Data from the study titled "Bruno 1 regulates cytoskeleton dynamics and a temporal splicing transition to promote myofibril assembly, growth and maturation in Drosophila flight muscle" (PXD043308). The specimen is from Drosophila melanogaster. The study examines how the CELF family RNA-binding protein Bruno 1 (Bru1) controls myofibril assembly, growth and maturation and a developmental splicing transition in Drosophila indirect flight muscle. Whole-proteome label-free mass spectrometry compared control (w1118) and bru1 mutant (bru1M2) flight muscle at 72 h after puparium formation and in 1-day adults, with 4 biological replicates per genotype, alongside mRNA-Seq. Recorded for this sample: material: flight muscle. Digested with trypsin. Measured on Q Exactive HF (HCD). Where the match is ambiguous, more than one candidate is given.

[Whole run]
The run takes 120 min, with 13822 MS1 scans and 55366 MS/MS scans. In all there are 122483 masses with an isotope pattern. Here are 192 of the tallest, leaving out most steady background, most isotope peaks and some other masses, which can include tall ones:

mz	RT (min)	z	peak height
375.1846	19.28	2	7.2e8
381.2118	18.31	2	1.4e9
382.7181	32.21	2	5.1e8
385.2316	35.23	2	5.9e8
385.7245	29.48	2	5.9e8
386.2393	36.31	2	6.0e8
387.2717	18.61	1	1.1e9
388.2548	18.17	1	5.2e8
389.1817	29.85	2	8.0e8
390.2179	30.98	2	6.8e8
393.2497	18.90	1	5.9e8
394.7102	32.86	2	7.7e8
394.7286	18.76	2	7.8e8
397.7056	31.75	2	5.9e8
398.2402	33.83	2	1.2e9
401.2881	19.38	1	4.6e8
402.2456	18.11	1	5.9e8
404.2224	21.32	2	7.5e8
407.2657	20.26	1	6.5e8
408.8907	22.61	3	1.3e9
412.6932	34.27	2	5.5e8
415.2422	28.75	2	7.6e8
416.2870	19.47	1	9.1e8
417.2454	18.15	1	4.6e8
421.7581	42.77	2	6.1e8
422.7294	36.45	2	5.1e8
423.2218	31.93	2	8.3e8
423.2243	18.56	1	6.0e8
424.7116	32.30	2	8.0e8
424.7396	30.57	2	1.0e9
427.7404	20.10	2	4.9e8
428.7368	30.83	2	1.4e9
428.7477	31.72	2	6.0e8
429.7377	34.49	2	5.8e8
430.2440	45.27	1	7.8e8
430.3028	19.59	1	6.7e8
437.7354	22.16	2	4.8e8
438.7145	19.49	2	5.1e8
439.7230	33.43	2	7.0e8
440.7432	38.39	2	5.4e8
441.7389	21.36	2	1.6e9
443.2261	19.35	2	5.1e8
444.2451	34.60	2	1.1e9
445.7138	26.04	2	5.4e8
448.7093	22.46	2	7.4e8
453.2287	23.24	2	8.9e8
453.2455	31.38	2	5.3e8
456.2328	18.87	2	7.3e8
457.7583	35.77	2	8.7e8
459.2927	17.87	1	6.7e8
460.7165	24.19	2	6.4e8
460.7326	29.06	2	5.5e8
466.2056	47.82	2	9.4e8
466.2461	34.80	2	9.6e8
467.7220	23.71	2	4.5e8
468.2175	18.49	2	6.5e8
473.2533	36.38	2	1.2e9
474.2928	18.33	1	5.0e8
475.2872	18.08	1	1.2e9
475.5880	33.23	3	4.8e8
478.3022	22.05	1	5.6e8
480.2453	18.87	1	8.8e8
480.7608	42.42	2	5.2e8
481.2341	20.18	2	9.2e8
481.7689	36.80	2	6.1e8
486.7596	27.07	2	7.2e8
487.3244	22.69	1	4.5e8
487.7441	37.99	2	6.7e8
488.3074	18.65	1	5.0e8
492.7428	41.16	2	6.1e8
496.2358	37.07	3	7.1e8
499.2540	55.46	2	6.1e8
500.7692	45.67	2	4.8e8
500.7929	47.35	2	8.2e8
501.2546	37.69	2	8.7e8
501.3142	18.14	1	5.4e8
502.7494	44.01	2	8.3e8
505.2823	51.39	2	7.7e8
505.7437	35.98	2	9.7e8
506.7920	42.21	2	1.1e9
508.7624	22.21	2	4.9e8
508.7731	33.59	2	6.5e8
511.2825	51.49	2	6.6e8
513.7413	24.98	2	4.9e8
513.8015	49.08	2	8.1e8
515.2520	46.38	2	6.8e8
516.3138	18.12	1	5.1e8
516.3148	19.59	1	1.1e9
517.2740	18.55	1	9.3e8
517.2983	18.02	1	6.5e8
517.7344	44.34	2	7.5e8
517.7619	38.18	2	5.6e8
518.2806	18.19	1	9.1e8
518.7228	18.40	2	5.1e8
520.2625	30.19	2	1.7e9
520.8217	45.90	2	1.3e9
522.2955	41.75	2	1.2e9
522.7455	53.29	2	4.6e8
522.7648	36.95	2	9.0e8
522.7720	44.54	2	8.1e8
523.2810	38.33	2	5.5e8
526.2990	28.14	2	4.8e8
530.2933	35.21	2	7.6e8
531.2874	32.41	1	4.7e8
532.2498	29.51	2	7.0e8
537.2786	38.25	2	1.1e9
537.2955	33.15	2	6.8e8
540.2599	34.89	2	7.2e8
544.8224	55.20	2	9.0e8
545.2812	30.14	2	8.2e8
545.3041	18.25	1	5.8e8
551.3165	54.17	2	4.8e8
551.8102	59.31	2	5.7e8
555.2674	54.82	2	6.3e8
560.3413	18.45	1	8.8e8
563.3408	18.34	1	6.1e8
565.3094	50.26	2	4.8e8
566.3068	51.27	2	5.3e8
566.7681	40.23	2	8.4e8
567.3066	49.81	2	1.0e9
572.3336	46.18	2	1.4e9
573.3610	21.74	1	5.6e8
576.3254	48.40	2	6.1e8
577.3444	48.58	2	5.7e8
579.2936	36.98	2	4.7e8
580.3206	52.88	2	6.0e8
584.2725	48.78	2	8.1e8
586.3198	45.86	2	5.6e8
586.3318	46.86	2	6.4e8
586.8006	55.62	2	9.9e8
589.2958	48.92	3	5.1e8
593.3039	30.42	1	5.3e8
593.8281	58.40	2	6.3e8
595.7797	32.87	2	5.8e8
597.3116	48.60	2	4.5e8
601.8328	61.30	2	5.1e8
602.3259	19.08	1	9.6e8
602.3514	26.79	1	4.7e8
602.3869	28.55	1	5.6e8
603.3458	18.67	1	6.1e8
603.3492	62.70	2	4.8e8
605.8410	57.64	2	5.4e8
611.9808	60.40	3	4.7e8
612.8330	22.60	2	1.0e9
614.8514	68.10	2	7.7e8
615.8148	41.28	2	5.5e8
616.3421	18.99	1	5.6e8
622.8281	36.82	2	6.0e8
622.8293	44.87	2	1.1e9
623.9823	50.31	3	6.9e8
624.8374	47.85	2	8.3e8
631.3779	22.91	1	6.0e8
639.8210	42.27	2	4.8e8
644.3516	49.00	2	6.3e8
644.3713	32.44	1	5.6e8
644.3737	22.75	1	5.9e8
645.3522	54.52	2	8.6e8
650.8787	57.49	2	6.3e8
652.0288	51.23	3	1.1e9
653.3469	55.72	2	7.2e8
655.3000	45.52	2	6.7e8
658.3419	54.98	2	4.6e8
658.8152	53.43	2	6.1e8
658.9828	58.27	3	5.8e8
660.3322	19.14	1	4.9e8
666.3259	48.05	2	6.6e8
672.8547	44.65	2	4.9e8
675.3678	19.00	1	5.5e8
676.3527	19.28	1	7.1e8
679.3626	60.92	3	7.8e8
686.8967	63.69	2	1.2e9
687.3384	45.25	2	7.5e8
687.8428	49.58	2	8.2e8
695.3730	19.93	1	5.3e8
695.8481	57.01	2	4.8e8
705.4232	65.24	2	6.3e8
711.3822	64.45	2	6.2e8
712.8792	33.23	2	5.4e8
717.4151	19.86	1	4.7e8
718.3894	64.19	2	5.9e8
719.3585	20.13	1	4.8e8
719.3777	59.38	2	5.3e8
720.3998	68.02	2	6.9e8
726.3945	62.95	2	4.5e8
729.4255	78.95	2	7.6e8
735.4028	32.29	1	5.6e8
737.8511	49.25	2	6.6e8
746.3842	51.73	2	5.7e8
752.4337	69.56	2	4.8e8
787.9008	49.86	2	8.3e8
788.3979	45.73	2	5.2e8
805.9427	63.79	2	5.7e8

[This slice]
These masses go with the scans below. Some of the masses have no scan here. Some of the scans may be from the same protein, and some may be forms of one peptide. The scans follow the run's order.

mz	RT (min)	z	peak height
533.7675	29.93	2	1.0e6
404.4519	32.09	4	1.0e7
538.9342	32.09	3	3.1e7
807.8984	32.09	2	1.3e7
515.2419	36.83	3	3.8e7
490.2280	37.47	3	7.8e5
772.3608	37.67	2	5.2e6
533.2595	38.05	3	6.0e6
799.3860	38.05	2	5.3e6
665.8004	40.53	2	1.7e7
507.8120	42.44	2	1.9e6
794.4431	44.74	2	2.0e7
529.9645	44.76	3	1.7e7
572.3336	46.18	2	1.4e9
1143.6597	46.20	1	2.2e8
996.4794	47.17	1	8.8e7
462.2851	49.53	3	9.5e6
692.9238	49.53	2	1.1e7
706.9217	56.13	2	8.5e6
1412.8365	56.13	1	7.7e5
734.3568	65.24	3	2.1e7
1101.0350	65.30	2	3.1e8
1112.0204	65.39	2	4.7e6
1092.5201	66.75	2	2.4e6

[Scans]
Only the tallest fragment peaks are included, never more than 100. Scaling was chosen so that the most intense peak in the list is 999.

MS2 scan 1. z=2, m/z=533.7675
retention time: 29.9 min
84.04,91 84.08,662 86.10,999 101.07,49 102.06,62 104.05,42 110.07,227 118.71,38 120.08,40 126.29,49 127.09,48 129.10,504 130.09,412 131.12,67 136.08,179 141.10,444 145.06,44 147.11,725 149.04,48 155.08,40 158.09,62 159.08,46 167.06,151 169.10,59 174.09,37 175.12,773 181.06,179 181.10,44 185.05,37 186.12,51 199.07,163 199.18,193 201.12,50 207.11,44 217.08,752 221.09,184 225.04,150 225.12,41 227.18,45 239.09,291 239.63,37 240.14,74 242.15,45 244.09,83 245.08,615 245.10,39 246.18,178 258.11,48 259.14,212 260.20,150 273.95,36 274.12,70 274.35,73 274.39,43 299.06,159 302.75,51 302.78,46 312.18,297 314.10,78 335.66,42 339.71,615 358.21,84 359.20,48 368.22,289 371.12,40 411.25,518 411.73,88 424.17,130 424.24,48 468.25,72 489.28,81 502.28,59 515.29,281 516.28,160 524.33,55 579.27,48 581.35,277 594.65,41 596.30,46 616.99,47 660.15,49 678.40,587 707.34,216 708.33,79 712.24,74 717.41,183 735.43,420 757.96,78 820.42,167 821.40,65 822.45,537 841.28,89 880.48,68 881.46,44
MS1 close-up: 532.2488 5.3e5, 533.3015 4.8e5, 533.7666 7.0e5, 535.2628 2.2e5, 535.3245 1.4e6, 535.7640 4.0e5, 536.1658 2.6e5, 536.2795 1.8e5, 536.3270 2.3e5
Call: DESGPGIVHR [99%]
Source protein: Actin, indirect flight muscle (Act88F, P83967) (or a close relative)
Peaks accounted for: {"y1": 175.12, "y2": 312.18, "y3": 411.25, "y4": 524.33, "y5": 581.35, "y6": 678.40, "y6²⁺": 339.71, "y7": 735.43, "y7²⁺": 368.22, "y8": 822.45, "y8²⁺": 411.73, "b2": 245.08, "y1-NH3": 158.09, "b3-H2O": 314.10, "b4-H2O": 371.12, "a2": 217.08, "GP-CO internal": 127.09, "SG internal": 145.06, "GP internal": 155.08, "imm(E-H2O)": 84.04, "imm(L/I)": 86.10, "imm(E)": 102.06, "imm(H)": 110.07}

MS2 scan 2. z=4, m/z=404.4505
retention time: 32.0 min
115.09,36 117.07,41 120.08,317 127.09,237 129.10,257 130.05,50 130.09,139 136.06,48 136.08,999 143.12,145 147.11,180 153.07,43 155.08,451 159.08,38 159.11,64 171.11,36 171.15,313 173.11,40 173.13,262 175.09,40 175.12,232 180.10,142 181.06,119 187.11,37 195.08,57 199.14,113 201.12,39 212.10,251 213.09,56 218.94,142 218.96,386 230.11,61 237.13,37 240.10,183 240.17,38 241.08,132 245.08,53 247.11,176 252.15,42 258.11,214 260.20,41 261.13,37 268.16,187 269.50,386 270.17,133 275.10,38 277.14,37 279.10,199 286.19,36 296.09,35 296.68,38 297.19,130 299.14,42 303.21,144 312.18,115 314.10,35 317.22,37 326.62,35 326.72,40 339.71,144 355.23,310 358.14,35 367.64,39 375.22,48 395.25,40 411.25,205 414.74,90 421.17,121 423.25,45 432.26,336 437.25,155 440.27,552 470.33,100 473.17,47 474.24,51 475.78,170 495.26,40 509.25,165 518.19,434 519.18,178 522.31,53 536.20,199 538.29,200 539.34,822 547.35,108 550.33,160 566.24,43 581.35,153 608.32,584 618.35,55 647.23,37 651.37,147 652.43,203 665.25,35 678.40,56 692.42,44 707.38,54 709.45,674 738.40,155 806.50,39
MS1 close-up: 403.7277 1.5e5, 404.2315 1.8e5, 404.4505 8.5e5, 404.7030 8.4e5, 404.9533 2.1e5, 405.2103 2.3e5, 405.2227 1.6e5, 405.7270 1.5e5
Call: QEYDESGPGIVHRK [99%]
Source protein: Actin, indirect flight muscle (Act88F, P83967) (or a close relative)
Peaks accounted for: {"y1": 147.11, "y2": 303.21, "y3": 440.27, "y4": 539.34, "y4²⁺": 270.17, "y5": 652.43, "y5²⁺": 326.72, "y6": 709.45, "y6²⁺": 355.23, "y7": 806.50, "y7³⁺": 269.50, "y8²⁺": 432.26, "y9²⁺": 475.78, "b2": 258.11, "b3": 421.17, "b4": 536.20, "b5": 665.25, "y1-H2O": 129.10, "y1-NH3": 130.09, "y2-NH3": 286.19, "y6-NH3": 692.42, "y7-NH3²⁺": 395.25, "b2-H2O": 240.10, "b2-NH3": 241.08, "b4-H2O": 518.19, "b5-H2O": 647.23, "a2": 230.11, "GP-CO internal": 127.09, "GI-CO internal": 143.12, "GP internal": 155.08, "GI internal": 171.11, "GPG internal": 212.10, "VH internal": 237.13, "DE internal": 245.08, "PGI internal": 268.16, "YD internal": 279.10, "SGPG internal": 299.14, "imm(Y)": 136.08}

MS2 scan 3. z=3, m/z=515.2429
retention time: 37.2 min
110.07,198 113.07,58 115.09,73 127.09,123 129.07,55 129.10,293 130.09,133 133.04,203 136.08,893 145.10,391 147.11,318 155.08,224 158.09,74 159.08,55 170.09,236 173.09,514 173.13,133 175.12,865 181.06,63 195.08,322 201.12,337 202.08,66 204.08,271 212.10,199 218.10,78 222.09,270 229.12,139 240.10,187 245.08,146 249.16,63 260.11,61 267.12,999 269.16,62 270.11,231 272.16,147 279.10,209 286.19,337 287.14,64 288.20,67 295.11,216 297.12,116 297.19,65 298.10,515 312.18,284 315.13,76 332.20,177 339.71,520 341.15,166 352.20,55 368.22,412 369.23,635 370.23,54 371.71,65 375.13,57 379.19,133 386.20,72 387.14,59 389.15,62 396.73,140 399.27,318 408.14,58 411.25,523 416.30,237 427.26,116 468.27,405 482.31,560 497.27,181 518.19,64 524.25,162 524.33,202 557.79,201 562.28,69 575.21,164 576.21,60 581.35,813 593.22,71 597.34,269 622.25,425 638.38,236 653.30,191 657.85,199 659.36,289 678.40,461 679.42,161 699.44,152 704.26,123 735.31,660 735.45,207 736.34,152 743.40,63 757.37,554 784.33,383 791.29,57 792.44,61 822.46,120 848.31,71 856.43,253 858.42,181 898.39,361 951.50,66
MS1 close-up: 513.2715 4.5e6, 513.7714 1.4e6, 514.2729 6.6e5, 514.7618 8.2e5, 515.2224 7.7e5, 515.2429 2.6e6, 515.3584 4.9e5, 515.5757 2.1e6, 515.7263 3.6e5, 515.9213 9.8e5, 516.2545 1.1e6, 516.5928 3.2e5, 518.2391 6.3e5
Call: QE(+57.02)YDESGPGIVHR [45%]; or (+57.02)-QEYDESGPGIVHR [15%]; or QEYD(+57.02)ESGPGIVHR [10%]; or something unlisted [30%]
The site of the modification is ambiguous.
Source protein: Actin, indirect flight muscle (Act88F, P83967) (or a close relative), if the peptide is right
Fragments explained for the first candidate: {"y1": 175.12, "y2": 312.18, "y3": 411.25, "y4": 524.33, "y5": 581.35, "y6": 678.40, "y6²⁺": 339.71, "y7²⁺": 368.22, "y8": 822.46, "y9": 951.50, "b2": 315.13, "b4": 593.22, "y1-NH3": 158.09, "b2-H2O": 297.12, "b2-NH3": 298.10, "b4-H2O": 575.21, "b5-H2O": 704.26, "b6-H2O": 791.29, "b7-H2O": 848.31, "a2": 287.14, "GPG internal": 212.10, "YDE internal": 408.14, "imm(H)": 110.07, "imm(Y)": 136.08}

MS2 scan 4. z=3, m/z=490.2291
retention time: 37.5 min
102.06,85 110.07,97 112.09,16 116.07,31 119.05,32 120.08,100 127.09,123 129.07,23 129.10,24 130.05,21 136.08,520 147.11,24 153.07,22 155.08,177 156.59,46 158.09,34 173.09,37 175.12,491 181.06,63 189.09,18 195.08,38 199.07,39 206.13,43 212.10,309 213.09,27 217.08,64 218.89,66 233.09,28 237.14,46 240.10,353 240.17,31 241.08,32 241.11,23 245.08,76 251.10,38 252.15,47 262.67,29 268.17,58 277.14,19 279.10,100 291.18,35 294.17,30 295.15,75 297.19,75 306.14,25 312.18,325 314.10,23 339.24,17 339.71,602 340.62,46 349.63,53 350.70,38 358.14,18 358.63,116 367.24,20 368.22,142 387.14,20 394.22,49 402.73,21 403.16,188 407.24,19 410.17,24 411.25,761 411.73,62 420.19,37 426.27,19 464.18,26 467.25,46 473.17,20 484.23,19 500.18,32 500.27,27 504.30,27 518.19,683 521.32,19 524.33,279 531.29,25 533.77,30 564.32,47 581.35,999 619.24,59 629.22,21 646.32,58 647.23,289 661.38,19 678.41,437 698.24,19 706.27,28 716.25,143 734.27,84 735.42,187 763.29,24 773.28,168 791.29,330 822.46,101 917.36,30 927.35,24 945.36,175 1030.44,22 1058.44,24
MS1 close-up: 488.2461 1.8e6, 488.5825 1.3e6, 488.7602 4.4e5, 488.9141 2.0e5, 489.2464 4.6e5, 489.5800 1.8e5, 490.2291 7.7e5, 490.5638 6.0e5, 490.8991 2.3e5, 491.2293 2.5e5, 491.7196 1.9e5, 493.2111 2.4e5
Call: QE(-18.01)YDESGPGIVHR [40%]; or QEYD(-18.01)ESGPGIVHR [25%]; or QEYDE(-18.01)SGPGIVHR [20%]
The site of the modification is ambiguous.
Source protein: Actin, indirect flight muscle (Act88F, P83967) (or a close relative)
Fragments explained for the first candidate: {"y1": 175.12, "y2": 312.18, "y2²⁺": 156.59, "y3": 411.25, "y3²⁺": 206.13, "y4": 524.33, "y4²⁺": 262.67, "y5": 581.35, "y5²⁺": 291.18, "y6": 678.41, "y6²⁺": 339.71, "y7": 735.42, "y7²⁺": 368.22, "y8": 822.46, "y8²⁺": 411.73, "y10²⁺": 533.77, "b2": 240.10, "b3": 403.16, "b4": 518.19, "b5": 647.23, "b6": 734.27, "b7": 791.29, "b9": 945.36, "b10": 1058.44, "y1-NH3": 158.09, "y2-H2O": 294.17, "y2-NH3": 295.15, "y3-NH3": 394.22, "y5-NH3": 564.32, "y6-NH3": 661.38, "y8-H2O²⁺": 402.73, "y9-H2O²⁺": 467.25, "b4-H2O": 500.18, "b5-H2O": 629.22, "b6-H2O": 716.25, "b7-H2O": 773.28, "b9-H2O": 927.35, "a2": 212.10, "a5": 619.24, "a6": 706.27, "a7": 763.29, "a9": 917.36, "a10": 1030.44, "precursor-H2O³⁺": 484.23, "GP-CO internal": 127.09, "GP internal": 155.08, "ES-CO internal": 189.09, "ES-H2O internal": 199.07, "ES internal": 217.08, "VH internal": 237.14, "DE internal": 245.08, "YD-CO internal": 251.10, "PGI internal": 268.17, "YD internal": 279.10, "PGIV internal": 367.24, "GIVH internal": 407.24, "PGIVH internal": 504.30, "imm(E)": 102.06, "imm(H)": 110.07, "imm(R-NH3)": 112.09, "imm(Y)": 136.08}

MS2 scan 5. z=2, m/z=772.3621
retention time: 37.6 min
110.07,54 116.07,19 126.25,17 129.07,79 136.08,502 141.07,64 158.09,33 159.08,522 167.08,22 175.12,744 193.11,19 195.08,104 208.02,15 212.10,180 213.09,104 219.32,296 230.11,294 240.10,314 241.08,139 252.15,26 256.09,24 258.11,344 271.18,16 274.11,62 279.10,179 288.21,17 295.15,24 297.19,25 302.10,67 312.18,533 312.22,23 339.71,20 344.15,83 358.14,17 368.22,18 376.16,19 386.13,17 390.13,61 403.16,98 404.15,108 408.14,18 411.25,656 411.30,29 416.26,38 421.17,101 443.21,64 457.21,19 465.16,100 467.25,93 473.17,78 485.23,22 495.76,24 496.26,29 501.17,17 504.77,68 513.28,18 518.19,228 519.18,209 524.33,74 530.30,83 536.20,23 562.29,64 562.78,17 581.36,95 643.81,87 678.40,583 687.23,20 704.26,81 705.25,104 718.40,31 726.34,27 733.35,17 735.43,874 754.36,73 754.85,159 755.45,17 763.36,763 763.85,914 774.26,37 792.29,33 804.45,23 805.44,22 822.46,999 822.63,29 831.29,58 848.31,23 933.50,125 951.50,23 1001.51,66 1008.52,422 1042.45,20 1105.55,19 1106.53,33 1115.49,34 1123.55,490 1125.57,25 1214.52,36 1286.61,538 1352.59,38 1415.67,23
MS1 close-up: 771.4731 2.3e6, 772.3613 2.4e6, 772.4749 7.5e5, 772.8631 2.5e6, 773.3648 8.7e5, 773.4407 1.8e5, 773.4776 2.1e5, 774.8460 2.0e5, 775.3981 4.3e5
Against scan 2, this peptide measures about 71.06 Da lighter. Recurring here: that scan's b2, b3 and b4. Moved by the same mass: scan 2's y5 to 581.36, y7 to 735.43.
Call: QEYDE(+57.02)SGPGIVHR [75%]; or something unlisted [25%]
Source protein: Actin, indirect flight muscle (Act88F, P83967) (or a close relative), if the peptide is right
Peaks accounted for: {"y1": 175.12, "y2": 312.18, "y3": 411.25, "y4": 524.33, "y5": 581.36, "y6": 678.40, "y6²⁺": 339.71, "y7": 735.43, "y7²⁺": 368.22, "y8": 822.46, "y9": 1008.52, "y9²⁺": 504.77, "y10": 1123.55, "y10²⁺": 562.29, "y11": 1286.61, "y11²⁺": 643.81, "y12": 1415.67, "b2": 258.11, "b3": 421.17, "b4": 536.20, "y1-NH3": 158.09, "y2-NH3": 295.15, "y7-NH3": 718.40, "y8-H2O": 804.45, "y8-NH3": 805.44, "y9-H2O²⁺": 495.76, "y9-NH3²⁺": 496.26, "y10-H2O": 1105.55, "y10-NH3": 1106.53, "b2-H2O": 240.10, "b2-NH3": 241.08, "b3-H2O": 403.16, "b3-NH3": 404.15, "b4-H2O": 518.19, "b4-NH3": 519.18, "b5-H2O": 704.26, "b5-NH3": 705.25, "b7-H2O": 848.31, "b11-H2O": 1214.52, "b12-NH3": 1352.59, "a2": 230.11, "precursor-H2O²⁺": 763.36, "precursor-NH3²⁺": 763.85, "GPG internal": 212.10, "E(+57.02)S-H2O internal": 256.09, "E(+57.02)S internal": 274.11, "YD internal": 279.10, "DE(+57.02) internal": 302.10, "EYD-H2O internal": 390.13, "EYD internal": 408.14, "YDE(+57.02) internal": 465.16, "imm(H)": 110.07, "imm(Y)": 136.08}

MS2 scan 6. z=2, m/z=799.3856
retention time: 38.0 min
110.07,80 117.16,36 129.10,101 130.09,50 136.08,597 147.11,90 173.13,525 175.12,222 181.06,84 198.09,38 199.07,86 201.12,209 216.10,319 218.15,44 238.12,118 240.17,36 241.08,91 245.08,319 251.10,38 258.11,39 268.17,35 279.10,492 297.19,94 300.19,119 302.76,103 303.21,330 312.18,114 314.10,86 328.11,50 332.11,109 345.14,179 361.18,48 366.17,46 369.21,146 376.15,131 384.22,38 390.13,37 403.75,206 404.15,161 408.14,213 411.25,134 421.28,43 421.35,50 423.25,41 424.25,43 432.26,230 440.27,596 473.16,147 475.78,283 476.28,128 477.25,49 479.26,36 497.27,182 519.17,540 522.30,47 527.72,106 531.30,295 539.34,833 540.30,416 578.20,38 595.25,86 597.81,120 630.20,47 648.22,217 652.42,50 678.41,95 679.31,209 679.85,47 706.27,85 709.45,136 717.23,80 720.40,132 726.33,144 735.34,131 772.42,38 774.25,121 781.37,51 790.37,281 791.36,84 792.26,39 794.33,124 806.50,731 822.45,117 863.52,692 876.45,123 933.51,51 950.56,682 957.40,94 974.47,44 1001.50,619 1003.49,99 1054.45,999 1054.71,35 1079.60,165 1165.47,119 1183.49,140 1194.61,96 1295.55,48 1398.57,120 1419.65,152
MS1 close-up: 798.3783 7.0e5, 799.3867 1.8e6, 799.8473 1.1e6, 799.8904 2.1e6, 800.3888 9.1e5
Relative to scan 2, the neutral mass is about 17.02 Da lighter. Recurring here: scan 2's y2, y3, y4, y5, y6, y7, y8²⁺ and y9²⁺. Moved by the same mass: scan 2's b3 to 404.15, b4 to 519.17.
Call: (-17.03)-QEYDESGPGIVHRK [99%]
Source protein: Actin, indirect flight muscle (Act88F, P83967) (or a close relative)
Peaks accounted for: {"y1": 147.11, "y2": 303.21, "y3": 440.27, "y4": 539.34, "y5": 652.42, "y6": 709.45, "y7": 806.50, "y7²⁺": 403.75, "y8": 863.52, "y8²⁺": 432.26, "y9": 950.56, "y9²⁺": 475.78, "y10": 1079.60, "y10²⁺": 540.30, "y11": 1194.61, "y11²⁺": 597.81, "b2": 241.08, "b3": 404.15, "b4": 519.17, "b5": 648.22, "b7": 792.26, "b12": 1295.55, "b13²⁺": 726.33, "y1-H2O": 129.10, "y1-NH3": 130.09, "y3-NH3": 423.25, "y9-NH3": 933.51, "y10-H2O²⁺": 531.30, "b5-H2O": 630.20, "b6-H2O": 717.23, "b7-H2O": 774.25, "a3": 376.15, "precursor-H2O²⁺": 790.37, "DE internal": 245.08, "YD-CO internal": 251.10, "PGI internal": 268.17, "YD internal": 279.10, "DES-H2O internal": 314.10, "DES internal": 332.11, "EYD-H2O internal": 390.13, "EYD internal": 408.14, "imm(H)": 110.07, "imm(Y)": 136.08}

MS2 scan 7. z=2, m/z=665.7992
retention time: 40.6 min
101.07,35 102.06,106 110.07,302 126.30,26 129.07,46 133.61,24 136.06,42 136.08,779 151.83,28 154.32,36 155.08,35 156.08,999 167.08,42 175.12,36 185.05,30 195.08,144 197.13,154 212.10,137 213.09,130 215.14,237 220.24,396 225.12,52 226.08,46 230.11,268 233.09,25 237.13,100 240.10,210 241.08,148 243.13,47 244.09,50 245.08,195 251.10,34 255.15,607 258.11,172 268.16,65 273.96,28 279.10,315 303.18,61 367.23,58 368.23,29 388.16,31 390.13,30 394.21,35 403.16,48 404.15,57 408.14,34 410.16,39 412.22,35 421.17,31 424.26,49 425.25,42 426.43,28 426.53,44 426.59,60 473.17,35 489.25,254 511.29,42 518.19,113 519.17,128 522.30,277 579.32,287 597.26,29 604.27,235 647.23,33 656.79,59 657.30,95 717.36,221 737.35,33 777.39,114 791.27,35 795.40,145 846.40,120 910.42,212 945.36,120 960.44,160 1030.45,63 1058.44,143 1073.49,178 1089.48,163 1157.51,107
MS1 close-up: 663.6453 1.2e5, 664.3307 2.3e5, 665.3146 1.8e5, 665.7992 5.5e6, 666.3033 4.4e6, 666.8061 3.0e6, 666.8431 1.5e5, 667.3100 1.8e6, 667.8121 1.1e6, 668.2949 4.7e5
Against scan 2, the neutral mass is about 284.19 Da lighter. Shared peaks include scan 2's b2 and b3. Moved by the same mass: scan 2's y4 to 255.15 (y2 here), y5 to 368.23 (y3 here), y6 to 425.25 (y4 here), y7 to 522.30 (y5 here).
Call: QEYDESGPGIVH [99%]
Source protein: Actin, indirect flight muscle (Act88F, P83967) (or a close relative)
Peaks accounted for: {"y1": 156.08, "y2": 255.15, "y3": 368.23, "y4": 425.25, "y5": 522.30, "y6": 579.32, "y8": 795.40, "y9": 910.42, "y10": 1073.49, "b2": 258.11, "b3": 421.17, "y2-H2O": 237.13, "y8-H2O": 777.39, "b2-H2O": 240.10, "b2-NH3": 241.08, "b3-H2O": 403.16, "b3-NH3": 404.15, "b4-H2O": 518.19, "b4-NH3": 519.17, "b5-H2O": 647.23, "b9-H2O": 945.36, "b10-H2O": 1058.44, "b11-H2O": 1157.51, "a1": 101.07, "a2": 230.11, "precursor-H2O²⁺": 656.79, "GP internal": 155.08, "GPG internal": 212.10, "DE internal": 245.08, "YD-CO internal": 251.10, "PGI internal": 268.16, "YD internal": 279.10, "PGIV internal": 367.23, "EYD-H2O internal": 390.13, "EYD internal": 408.14, "imm(E)": 102.06, "imm(H)": 110.07, "imm(Y)": 136.08, "precursor-H2O²⁺+i": 657.30}

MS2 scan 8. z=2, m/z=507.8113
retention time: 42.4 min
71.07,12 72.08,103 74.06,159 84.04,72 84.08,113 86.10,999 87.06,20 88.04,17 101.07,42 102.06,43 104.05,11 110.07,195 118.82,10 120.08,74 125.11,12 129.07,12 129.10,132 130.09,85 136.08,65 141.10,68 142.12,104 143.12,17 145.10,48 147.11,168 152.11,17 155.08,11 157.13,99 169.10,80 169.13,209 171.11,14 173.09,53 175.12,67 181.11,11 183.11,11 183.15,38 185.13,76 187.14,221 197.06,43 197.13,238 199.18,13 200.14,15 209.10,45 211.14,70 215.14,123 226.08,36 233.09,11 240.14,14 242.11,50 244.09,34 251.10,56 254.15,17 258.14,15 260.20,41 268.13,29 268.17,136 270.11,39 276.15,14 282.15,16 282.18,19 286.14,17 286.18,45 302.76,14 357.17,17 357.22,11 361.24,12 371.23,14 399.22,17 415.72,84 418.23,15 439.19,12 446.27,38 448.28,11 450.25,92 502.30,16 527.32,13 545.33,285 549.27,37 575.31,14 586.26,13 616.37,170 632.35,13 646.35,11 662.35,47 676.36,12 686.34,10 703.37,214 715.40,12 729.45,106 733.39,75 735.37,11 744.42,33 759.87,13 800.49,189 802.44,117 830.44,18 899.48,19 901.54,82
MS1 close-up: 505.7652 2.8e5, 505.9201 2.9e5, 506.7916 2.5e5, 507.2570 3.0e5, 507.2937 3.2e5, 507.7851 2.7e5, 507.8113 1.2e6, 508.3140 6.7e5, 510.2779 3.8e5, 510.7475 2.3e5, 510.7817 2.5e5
Call: ITALAPSTIK [99%]
Source protein: Actin, indirect flight muscle (Act88F, P83967) (or a close relative)
Peaks accounted for: {"y1": 147.11, "y2": 260.20, "y3": 361.24, "y4": 448.28, "y5": 545.33, "y6": 616.37, "y7": 729.45, "y8": 800.49, "y9": 901.54, "b2": 215.14, "b3": 286.18, "y1-H2O": 129.10, "y1-NH3": 130.09, "y5-H2O": 527.32, "b2-H2O": 197.13, "b3-H2O": 268.17, "a2": 187.14, "AP-CO internal": 141.10, "TA-CO internal": 145.10, "TA-H2O internal": 155.08, "AL-CO internal": 157.13, "AP internal": 169.10, "TA internal": 173.09, "AL internal": 185.13, "PST-H2O internal": 268.13, "LAP internal": 282.18, "PST internal": 286.14, "PSTI internal": 399.22, "imm(T)": 74.06, "imm(K-NH3)": 84.08, "imm(L/I)": 86.10}

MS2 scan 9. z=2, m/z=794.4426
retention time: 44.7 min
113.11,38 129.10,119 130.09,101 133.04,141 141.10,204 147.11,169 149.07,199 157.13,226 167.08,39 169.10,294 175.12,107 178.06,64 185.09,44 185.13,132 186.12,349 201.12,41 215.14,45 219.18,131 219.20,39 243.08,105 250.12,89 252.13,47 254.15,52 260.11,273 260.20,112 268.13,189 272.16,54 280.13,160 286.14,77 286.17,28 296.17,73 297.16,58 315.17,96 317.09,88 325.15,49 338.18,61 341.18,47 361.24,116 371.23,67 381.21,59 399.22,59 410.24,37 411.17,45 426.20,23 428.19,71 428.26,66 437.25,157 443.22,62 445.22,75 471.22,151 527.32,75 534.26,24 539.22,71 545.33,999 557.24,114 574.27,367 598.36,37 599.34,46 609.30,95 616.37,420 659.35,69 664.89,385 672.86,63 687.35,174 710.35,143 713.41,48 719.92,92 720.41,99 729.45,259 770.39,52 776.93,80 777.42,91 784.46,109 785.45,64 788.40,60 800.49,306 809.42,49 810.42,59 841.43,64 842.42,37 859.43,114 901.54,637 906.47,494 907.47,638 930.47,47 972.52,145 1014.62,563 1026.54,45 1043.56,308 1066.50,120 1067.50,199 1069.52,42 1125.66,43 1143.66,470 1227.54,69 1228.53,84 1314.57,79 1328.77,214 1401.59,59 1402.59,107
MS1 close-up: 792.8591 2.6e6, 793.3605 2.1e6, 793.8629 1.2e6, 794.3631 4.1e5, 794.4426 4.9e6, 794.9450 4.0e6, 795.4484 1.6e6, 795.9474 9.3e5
Compared with scan 8, the neutral mass is about 573.26 Da heavier. Recurring here: that scan's y1, y2, y3, y5, y6, y7, y8 and y9. Moved by the same mass: scan 8's b2 to 788.40 (b6 here), b3 to 859.43 (b7 here).
Call: MQK(+57.02)EITALAPSTIK [90%]
Source protein: Actin, indirect flight muscle (Act88F, P83967) (or a close relative)
Peaks accounted for: {"y1": 147.11, "y2": 260.20, "y3": 361.24, "y5": 545.33, "y6": 616.37, "y7": 729.45, "y8": 800.49, "y9": 901.54, "y10": 1014.62, "y11": 1143.66, "y12": 1328.77, "y12²⁺": 664.89, "b2": 260.11, "b3": 445.22, "b4": 574.27, "b5": 687.35, "b6": 788.40, "b7": 859.43, "b8": 972.52, "b9": 1043.56, "y1-H2O": 129.10, "y1-NH3": 130.09, "y5-H2O": 527.32, "y6-H2O": 598.36, "y6-NH3": 599.34, "y11-H2O": 1125.66, "y13-H2O²⁺": 719.92, "y13-NH3²⁺": 720.41, "b2-NH3": 243.08, "b3-NH3": 428.19, "b4-NH3": 557.24, "b6-H2O": 770.39, "b9-NH3": 1026.54, "a5": 659.35, "AP-CO internal": 141.10, "AL-CO internal": 157.13, "PS-H2O internal": 167.08, "AP internal": 169.10, "PS internal": 185.09, "AL internal": 185.13, "IT internal": 215.14, "PST-H2O internal": 268.13, "PST internal": 286.14, "ITA internal": 286.17, "K(+57.02)E-H2O internal": 297.16, "K(+57.02)E internal": 315.17, "PSTI internal": 399.22, "QK(+57.02)E internal": 443.22}

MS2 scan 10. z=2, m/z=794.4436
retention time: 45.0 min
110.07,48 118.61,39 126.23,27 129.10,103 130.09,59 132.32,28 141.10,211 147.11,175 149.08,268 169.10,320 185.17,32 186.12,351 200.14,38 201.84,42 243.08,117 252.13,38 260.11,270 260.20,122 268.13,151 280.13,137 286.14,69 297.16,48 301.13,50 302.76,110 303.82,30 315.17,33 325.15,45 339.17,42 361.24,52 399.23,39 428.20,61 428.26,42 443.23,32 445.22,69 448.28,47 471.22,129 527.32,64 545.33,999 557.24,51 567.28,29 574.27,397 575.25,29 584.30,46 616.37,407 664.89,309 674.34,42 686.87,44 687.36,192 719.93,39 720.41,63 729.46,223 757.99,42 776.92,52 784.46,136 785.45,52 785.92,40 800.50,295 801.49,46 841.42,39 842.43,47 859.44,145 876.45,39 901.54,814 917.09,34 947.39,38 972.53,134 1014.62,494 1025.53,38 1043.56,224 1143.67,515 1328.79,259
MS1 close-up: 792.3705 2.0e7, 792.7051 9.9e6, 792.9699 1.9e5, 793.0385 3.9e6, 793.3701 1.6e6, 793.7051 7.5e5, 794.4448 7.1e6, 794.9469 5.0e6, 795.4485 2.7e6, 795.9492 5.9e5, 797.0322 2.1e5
The same precursor as scan 9 and at about the same time. Shared peaks include scan 9's y6, y7, y8, y9, y10, y11, y12 and y12²⁺.
Call: MQK(+57.02)EITALAPSTIK [90%]
Source protein: Actin, indirect flight muscle (Act88F, P83967) (or a close relative)
Peaks accounted for: {"y1": 147.11, "y2": 260.20, "y3": 361.24, "y4": 448.28, "y5": 545.33, "y6": 616.37, "y7": 729.46, "y8": 800.50, "y9": 901.54, "y10": 1014.62, "y11": 1143.67, "y12": 1328.79, "y12²⁺": 664.89, "b2": 260.11, "b3": 445.22, "b4": 574.27, "b7": 859.44, "b8": 972.53, "b9": 1043.56, "y1-H2O": 129.10, "y1-NH3": 130.09, "y5-H2O": 527.32, "y13-H2O²⁺": 719.93, "y13-NH3²⁺": 720.41, "b2-NH3": 243.08, "b3-NH3": 428.20, "b4-NH3": 557.24, "b7-H2O": 841.42, "precursor-H2O²⁺": 785.45, "precursor-NH3²⁺": 785.92, "AP-CO internal": 141.10, "AP internal": 169.10, "PST-H2O internal": 268.13, "PST internal": 286.14, "K(+57.02)E-H2O internal": 297.16, "K(+57.02)E internal": 315.17, "PSTI internal": 399.23, "K(+57.02)EI internal": 428.26, "QK(+57.02)E internal": 443.23}

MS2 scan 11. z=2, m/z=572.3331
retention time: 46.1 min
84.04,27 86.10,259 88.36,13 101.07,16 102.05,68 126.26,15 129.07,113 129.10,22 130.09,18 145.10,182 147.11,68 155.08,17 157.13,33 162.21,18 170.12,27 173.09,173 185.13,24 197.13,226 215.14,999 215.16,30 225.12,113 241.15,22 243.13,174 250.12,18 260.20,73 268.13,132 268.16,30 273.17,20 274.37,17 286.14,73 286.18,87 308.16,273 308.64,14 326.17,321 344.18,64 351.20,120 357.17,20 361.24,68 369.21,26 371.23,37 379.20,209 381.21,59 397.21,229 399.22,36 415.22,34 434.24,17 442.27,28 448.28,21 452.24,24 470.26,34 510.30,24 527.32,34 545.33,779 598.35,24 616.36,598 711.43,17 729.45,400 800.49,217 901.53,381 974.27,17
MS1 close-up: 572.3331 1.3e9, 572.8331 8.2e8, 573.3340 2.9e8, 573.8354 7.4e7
Compared with scan 8, this peptide measures about 129.04 Da heavier. The peaks in common include scan 8's y2, y3, y4, y5, y6, y7, y8 and y9. Moved by the same mass: that scan's b2 to 344.18 (b3 here), b3 to 415.22 (b4 here).
Call: EITALAPSTIK [99%]
Source protein: Actin, indirect flight muscle (Act88F, P83967) (or a close relative)
Peaks accounted for: {"y1": 147.11, "y2": 260.20, "y3": 361.24, "y4": 448.28, "y5": 545.33, "y5²⁺": 273.17, "y6": 616.36, "y7": 729.45, "y8": 800.49, "y9": 901.53, "b2": 243.13, "b3": 344.18, "b4": 415.22, "y1-H2O": 129.10, "y1-NH3": 130.09, "y5-H2O": 527.32, "y6-H2O": 598.35, "y7-H2O": 711.43, "y9-H2O²⁺": 442.27, "b2-H2O": 225.12, "b3-H2O": 326.17, "b4-H2O": 397.21, "a1": 102.05, "a2": 215.14, "TA-CO internal": 145.10, "TA-H2O internal": 155.08, "AL-CO internal": 157.13, "TA internal": 173.09, "AL internal": 185.13, "PST-H2O internal": 268.13, "PST internal": 286.14, "ITA internal": 286.18, "LAPS internal": 369.21, "PSTI internal": 399.22, "imm(E-H2O)": 84.04, "imm(L/I)": 86.10}

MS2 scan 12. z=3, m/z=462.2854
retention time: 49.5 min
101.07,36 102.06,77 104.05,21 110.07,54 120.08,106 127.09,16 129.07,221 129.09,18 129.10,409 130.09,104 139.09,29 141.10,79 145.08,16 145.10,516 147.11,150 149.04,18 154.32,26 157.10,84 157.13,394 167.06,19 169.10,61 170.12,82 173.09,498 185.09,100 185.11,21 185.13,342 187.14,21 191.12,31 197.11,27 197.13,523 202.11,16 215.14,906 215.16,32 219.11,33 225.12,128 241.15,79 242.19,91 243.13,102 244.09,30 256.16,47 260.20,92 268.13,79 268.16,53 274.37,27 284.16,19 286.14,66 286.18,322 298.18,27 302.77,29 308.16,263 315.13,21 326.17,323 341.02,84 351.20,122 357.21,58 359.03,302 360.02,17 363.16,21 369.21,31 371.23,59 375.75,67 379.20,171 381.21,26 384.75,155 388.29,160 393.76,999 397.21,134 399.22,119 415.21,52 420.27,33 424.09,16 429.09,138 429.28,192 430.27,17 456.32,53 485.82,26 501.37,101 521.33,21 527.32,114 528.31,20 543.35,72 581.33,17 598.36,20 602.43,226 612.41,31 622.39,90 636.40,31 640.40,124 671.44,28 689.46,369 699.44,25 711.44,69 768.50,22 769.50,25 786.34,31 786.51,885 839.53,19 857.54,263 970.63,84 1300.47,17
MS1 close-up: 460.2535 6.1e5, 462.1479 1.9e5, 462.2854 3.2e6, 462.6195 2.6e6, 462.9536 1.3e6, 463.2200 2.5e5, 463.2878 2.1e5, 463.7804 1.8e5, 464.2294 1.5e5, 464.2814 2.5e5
Compared with scan 11, the neutral mass is about 241.18 Da heavier. Shared peaks include scan 11's b2, b4, y1 and y2. Shifted by that mass, divided by the ion's charge: scan 11's y3 to 602.43 (y5 here), y4 to 689.46 (y6 here), y5 to 786.51 (y7 here), y5²⁺ to 393.76 (y7²⁺ here), y6 to 857.54 (y8 here).
Call: EITALAPSTIKIK [99%]
Source protein: Actin, indirect flight muscle (Act88F, P83967) (or a close relative)
Peaks accounted for: {"y1": 147.11, "y2": 260.20, "y3": 388.29, "y4": 501.37, "y5": 602.43, "y6": 689.46, "y7": 786.51, "y7²⁺": 393.76, "y8": 857.54, "y8²⁺": 429.28, "y9": 970.63, "y9²⁺": 485.82, "y10²⁺": 521.33, "b2": 243.13, "b4": 415.21, "y1-H2O": 129.10, "y1-NH3": 130.09, "y2-H2O": 242.19, "y6-H2O": 671.44, "y7-H2O": 768.50, "y7-H2O²⁺": 384.75, "y8-H2O": 839.53, "y8-H2O²⁺": 420.27, "b2-H2O": 225.12, "b3-H2O": 326.17, "b4-H2O": 397.21, "b6-H2O": 581.33, "a1": 102.06, "a2": 215.14, "AP-CO internal": 141.10, "TA-CO internal": 145.10, "PS-CO internal": 157.10, "AL-CO internal": 157.13, "AP internal": 169.10, "TA internal": 173.09, "PS internal": 185.09, "AL internal": 185.13, "ALA internal": 256.16, "PST-H2O internal": 268.13, "ITA-H2O internal": 268.16, "PST internal": 286.14, "ITA internal": 286.18, "TALA internal": 357.21, "LAPS internal": 369.21, "PSTI internal": 399.22, "TIKI internal": 456.32, "PSTIK internal": 527.32, "PSTIKI internal": 640.40}

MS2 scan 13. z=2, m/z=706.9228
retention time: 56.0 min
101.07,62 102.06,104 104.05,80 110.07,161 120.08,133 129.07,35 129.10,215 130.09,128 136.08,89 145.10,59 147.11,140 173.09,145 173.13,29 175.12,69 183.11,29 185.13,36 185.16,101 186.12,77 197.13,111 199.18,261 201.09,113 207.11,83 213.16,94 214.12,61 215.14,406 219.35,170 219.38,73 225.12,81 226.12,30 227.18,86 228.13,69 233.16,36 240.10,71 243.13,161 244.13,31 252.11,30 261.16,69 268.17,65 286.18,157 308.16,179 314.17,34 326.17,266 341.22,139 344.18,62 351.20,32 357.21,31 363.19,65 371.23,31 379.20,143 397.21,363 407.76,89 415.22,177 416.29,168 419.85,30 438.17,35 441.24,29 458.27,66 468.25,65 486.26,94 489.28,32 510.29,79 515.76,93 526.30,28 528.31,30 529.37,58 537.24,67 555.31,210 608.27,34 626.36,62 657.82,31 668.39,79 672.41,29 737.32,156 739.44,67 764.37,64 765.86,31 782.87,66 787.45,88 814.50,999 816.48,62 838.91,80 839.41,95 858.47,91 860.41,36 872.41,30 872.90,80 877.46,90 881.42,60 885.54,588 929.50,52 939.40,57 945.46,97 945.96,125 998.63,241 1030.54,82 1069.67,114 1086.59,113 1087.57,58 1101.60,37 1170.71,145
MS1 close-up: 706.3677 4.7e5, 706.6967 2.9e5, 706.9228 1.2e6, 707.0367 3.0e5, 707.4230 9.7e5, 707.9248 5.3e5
Compared with scan 12, the neutral mass is about 28.00 Da heavier. Recurring here: that scan's b2, b4 and y1. Moved by the same mass, divided by the ion's charge: scan 12's y3 to 416.29, y4 to 529.37, y7 to 814.50, y7²⁺ to 407.76, y8 to 885.54.
Call: EITALAPSTIK(+27.99)IK [90%]
Source protein: Actin, indirect flight muscle (Act88F, P83967) (or a close relative)
Peaks accounted for: {"y1": 147.11, "y3": 416.29, "y4": 529.37, "y7": 814.50, "y7²⁺": 407.76, "y8": 885.54, "y9": 998.63, "y10": 1069.67, "y11": 1170.71, "b2": 243.13, "b3": 344.18, "b4": 415.22, "b5": 528.31, "y1-H2O": 129.10, "y1-NH3": 130.09, "b2-H2O": 225.12, "b3-H2O": 326.17, "b4-H2O": 397.21, "b5-H2O": 510.29, "a1": 102.06, "a2": 215.14, "TA-CO internal": 145.10, "TA internal": 173.09, "AL internal": 185.13, "ITA-H2O internal": 268.17, "ITA internal": 286.18, "TALA internal": 357.21, "TIK(+27.99) internal": 371.23, "PSTIK(+27.99) internal": 555.31}

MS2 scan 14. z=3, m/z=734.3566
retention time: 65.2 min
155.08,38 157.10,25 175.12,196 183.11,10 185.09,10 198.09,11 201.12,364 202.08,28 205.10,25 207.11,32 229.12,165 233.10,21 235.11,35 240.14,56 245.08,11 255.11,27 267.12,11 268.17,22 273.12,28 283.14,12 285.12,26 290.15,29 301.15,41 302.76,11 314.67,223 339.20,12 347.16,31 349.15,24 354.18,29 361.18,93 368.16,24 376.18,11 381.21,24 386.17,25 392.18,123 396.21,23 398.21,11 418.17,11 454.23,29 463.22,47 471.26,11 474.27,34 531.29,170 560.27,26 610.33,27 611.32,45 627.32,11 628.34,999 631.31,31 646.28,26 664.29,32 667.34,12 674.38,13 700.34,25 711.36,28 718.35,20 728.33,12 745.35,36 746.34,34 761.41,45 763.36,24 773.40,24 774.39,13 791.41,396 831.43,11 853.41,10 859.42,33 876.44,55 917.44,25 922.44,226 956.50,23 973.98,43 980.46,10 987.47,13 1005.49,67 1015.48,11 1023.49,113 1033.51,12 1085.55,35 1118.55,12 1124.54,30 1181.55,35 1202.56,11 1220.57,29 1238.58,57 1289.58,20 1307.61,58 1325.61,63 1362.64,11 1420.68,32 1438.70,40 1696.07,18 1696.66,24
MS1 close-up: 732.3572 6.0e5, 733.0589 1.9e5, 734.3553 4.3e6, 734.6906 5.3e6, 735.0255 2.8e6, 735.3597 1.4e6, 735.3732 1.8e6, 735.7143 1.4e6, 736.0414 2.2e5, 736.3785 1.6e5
Call: DLYANSVLSGGTTMYPGIADR [99%]
Source protein: Actin, indirect flight muscle (Act88F, P83967)
Peaks accounted for: {"y1": 175.12, "y2": 290.15, "y3": 361.18, "y4": 474.27, "y5": 531.29, "y6": 628.34, "y6²⁺": 314.67, "y7": 791.41, "y7²⁺": 396.21, "y8": 922.44, "y9": 1023.49, "y10": 1124.54, "y12": 1238.58, "y13": 1325.61, "y14": 1438.70, "b2": 229.12, "b3": 392.18, "b4": 463.22, "b6": 664.29, "b7": 763.36, "b8": 876.44, "y2-NH3": 273.12, "y6-H2O": 610.33, "y6-NH3": 611.32, "y7-H2O": 773.40, "y9-H2O": 1005.49, "y12-H2O": 1220.57, "y13-H2O": 1307.61, "y14-H2O": 1420.68, "b6-H2O": 646.28, "b7-H2O": 745.35, "b7-NH3": 746.34, "b8-NH3": 859.42, "a2": 201.12, "PG internal": 155.08, "NS internal": 202.08, "TM-CO internal": 205.10, "YA-CO internal": 207.11, "TM internal": 233.10, "YA internal": 235.11, "PGI internal": 268.17, "NSV-H2O internal": 283.14, "NSV internal": 301.15, "PGIA internal": 339.20, "YAN internal": 349.15, "PGIAD internal": 454.23}

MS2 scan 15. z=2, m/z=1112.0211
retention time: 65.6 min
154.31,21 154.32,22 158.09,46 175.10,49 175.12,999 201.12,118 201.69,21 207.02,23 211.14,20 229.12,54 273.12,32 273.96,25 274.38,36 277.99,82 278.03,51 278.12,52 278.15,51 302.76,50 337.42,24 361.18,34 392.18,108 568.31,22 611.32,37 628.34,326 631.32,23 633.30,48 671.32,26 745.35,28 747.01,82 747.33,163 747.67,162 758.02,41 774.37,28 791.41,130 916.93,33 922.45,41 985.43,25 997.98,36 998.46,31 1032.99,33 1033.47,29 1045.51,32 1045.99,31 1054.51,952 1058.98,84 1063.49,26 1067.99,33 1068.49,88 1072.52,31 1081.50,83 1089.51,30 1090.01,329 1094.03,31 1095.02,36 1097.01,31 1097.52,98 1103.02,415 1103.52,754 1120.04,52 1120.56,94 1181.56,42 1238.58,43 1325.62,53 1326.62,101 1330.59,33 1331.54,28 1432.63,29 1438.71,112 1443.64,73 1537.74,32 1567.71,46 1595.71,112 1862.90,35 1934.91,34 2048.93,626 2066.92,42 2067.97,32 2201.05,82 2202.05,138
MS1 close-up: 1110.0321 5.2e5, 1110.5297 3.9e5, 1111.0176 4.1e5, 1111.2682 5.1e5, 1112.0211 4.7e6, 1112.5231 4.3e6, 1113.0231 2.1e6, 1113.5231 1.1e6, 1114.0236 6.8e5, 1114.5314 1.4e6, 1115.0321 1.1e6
Call: not identified

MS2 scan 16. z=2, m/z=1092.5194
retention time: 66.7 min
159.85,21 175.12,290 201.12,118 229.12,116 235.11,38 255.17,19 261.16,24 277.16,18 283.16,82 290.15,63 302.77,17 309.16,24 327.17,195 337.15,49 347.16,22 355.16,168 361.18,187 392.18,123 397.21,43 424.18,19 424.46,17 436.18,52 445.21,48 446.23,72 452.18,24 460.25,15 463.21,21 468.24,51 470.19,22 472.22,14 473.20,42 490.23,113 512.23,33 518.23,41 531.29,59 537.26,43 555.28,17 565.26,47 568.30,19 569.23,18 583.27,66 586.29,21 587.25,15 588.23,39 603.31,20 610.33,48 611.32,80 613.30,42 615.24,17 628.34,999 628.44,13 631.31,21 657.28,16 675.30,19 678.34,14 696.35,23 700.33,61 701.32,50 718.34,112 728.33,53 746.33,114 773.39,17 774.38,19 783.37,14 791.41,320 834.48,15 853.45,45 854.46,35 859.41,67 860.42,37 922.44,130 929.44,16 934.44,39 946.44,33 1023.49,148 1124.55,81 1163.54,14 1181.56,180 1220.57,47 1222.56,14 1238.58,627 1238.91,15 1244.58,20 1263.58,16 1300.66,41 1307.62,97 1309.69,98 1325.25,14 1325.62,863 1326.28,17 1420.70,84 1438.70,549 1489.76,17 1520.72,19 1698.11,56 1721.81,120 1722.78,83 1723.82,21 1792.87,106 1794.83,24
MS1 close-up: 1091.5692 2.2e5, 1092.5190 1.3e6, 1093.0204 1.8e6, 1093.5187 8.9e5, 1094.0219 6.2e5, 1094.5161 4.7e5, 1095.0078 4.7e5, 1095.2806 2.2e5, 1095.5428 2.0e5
Compared with scan 14, this peptide measures about 17.02 Da lighter. The peaks in common include that scan's y6, y7, y8, y9, y10, y12, y13 and y14. Moved by the same mass: scan 14's b7 to 746.33, b8 to 859.41.
Call: DLYAN(-17.03)SVLSGGTTMYPGIADR [70%]; or something unlisted [30%]
Source protein: Actin, indirect flight muscle (Act88F, P83967), if the peptide is right
Peaks accounted for: {"y1": 175.12, "y2": 290.15, "y3": 361.18, "y5": 531.29, "y6": 628.34, "y7": 791.41, "y8": 922.44, "y9": 1023.49, "y10": 1124.55, "y11": 1181.56, "y12": 1238.58, "y13": 1325.62, "y14": 1438.70, "y17": 1721.81, "y18": 1792.87, "b2": 229.12, "b3": 392.18, "b4": 463.21, "b7": 746.33, "b8": 859.41, "b9": 946.44, "y6-H2O": 610.33, "y6-NH3": 611.32, "y7-H2O": 773.39, "y7-NH3": 774.38, "y11-H2O": 1163.54, "y12-H2O": 1220.57, "y13-H2O": 1307.62, "y14-H2O": 1420.70, "b4-H2O": 445.21, "b7-H2O": 728.33, "b13-H2O": 1244.58, "a2": 201.12, "a7": 718.34, "YA internal": 235.11, "LY internal": 277.16, "AN(-17.03)SV internal": 355.16, "N(-17.03)SVL internal": 397.21}

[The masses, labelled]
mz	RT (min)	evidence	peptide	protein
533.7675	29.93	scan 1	DESGPGIVHR	Act88F (or a close relative)
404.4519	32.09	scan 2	QEYDESGPGIVHRK	Act88F (or a close relative)
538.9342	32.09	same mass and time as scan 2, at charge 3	QEYDESGPGIVHRK	Act88F (or a close relative)
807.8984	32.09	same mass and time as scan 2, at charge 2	QEYDESGPGIVHRK	Act88F (or a close relative)
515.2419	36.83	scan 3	QE(+57.02)YDESGPGIVHR (only a guess)	Act88F (or a close relative), if the peptide is right
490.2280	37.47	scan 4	QE(-18.01)YDESGPGIVHR (site uncertain)	Act88F (or a close relative)
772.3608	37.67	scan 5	QEYDE(+57.02)SGPGIVHR (uncertain)	Act88F (or a close relative), if the peptide is right
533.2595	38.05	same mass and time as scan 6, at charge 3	(-17.03)-QEYDESGPGIVHRK	Act88F (or a close relative)
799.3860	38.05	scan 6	(-17.03)-QEYDESGPGIVHRK	Act88F (or a close relative)
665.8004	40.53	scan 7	QEYDESGPGIVH	Act88F (or a close relative)
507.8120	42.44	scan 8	ITALAPSTIK	Act88F (or a close relative)
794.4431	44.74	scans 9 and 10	MQK(+57.02)EITALAPSTIK	Act88F (or a close relative)
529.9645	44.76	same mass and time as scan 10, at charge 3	MQK(+57.02)EITALAPSTIK	Act88F (or a close relative)
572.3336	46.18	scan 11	EITALAPSTIK	Act88F (or a close relative)
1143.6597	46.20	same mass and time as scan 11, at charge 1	EITALAPSTIK	Act88F (or a close relative)
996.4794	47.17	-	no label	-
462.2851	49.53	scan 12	EITALAPSTIKIK	Act88F (or a close relative)
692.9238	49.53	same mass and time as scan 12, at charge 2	EITALAPSTIKIK	Act88F (or a close relative)
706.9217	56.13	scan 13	EITALAPSTIK(+27.99)IK	Act88F (or a close relative)
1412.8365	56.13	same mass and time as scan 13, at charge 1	EITALAPSTIK(+27.99)IK	Act88F (or a close relative)
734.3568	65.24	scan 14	DLYANSVLSGGTTMYPGIADR	Act88F
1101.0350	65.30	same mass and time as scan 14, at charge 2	DLYANSVLSGGTTMYPGIADR	Act88F
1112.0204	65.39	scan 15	no label	-
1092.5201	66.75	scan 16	DLYAN(-17.03)SVLSGGTTMYPGIADR (uncertain)	Act88F, if the peptide is right

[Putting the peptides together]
- Scans 1, 2, 4, 6, 7, 8, 9, 10, 11, 12, 13 and 14: 9 peptides of Actin, indirect flight muscle (Act88F, P83967). These scans cover residues 293-329 and 361-374 of its 376 residues. 8 of the peptides could also come from a close relative. Scans 3, 5 and 16 may belong here too.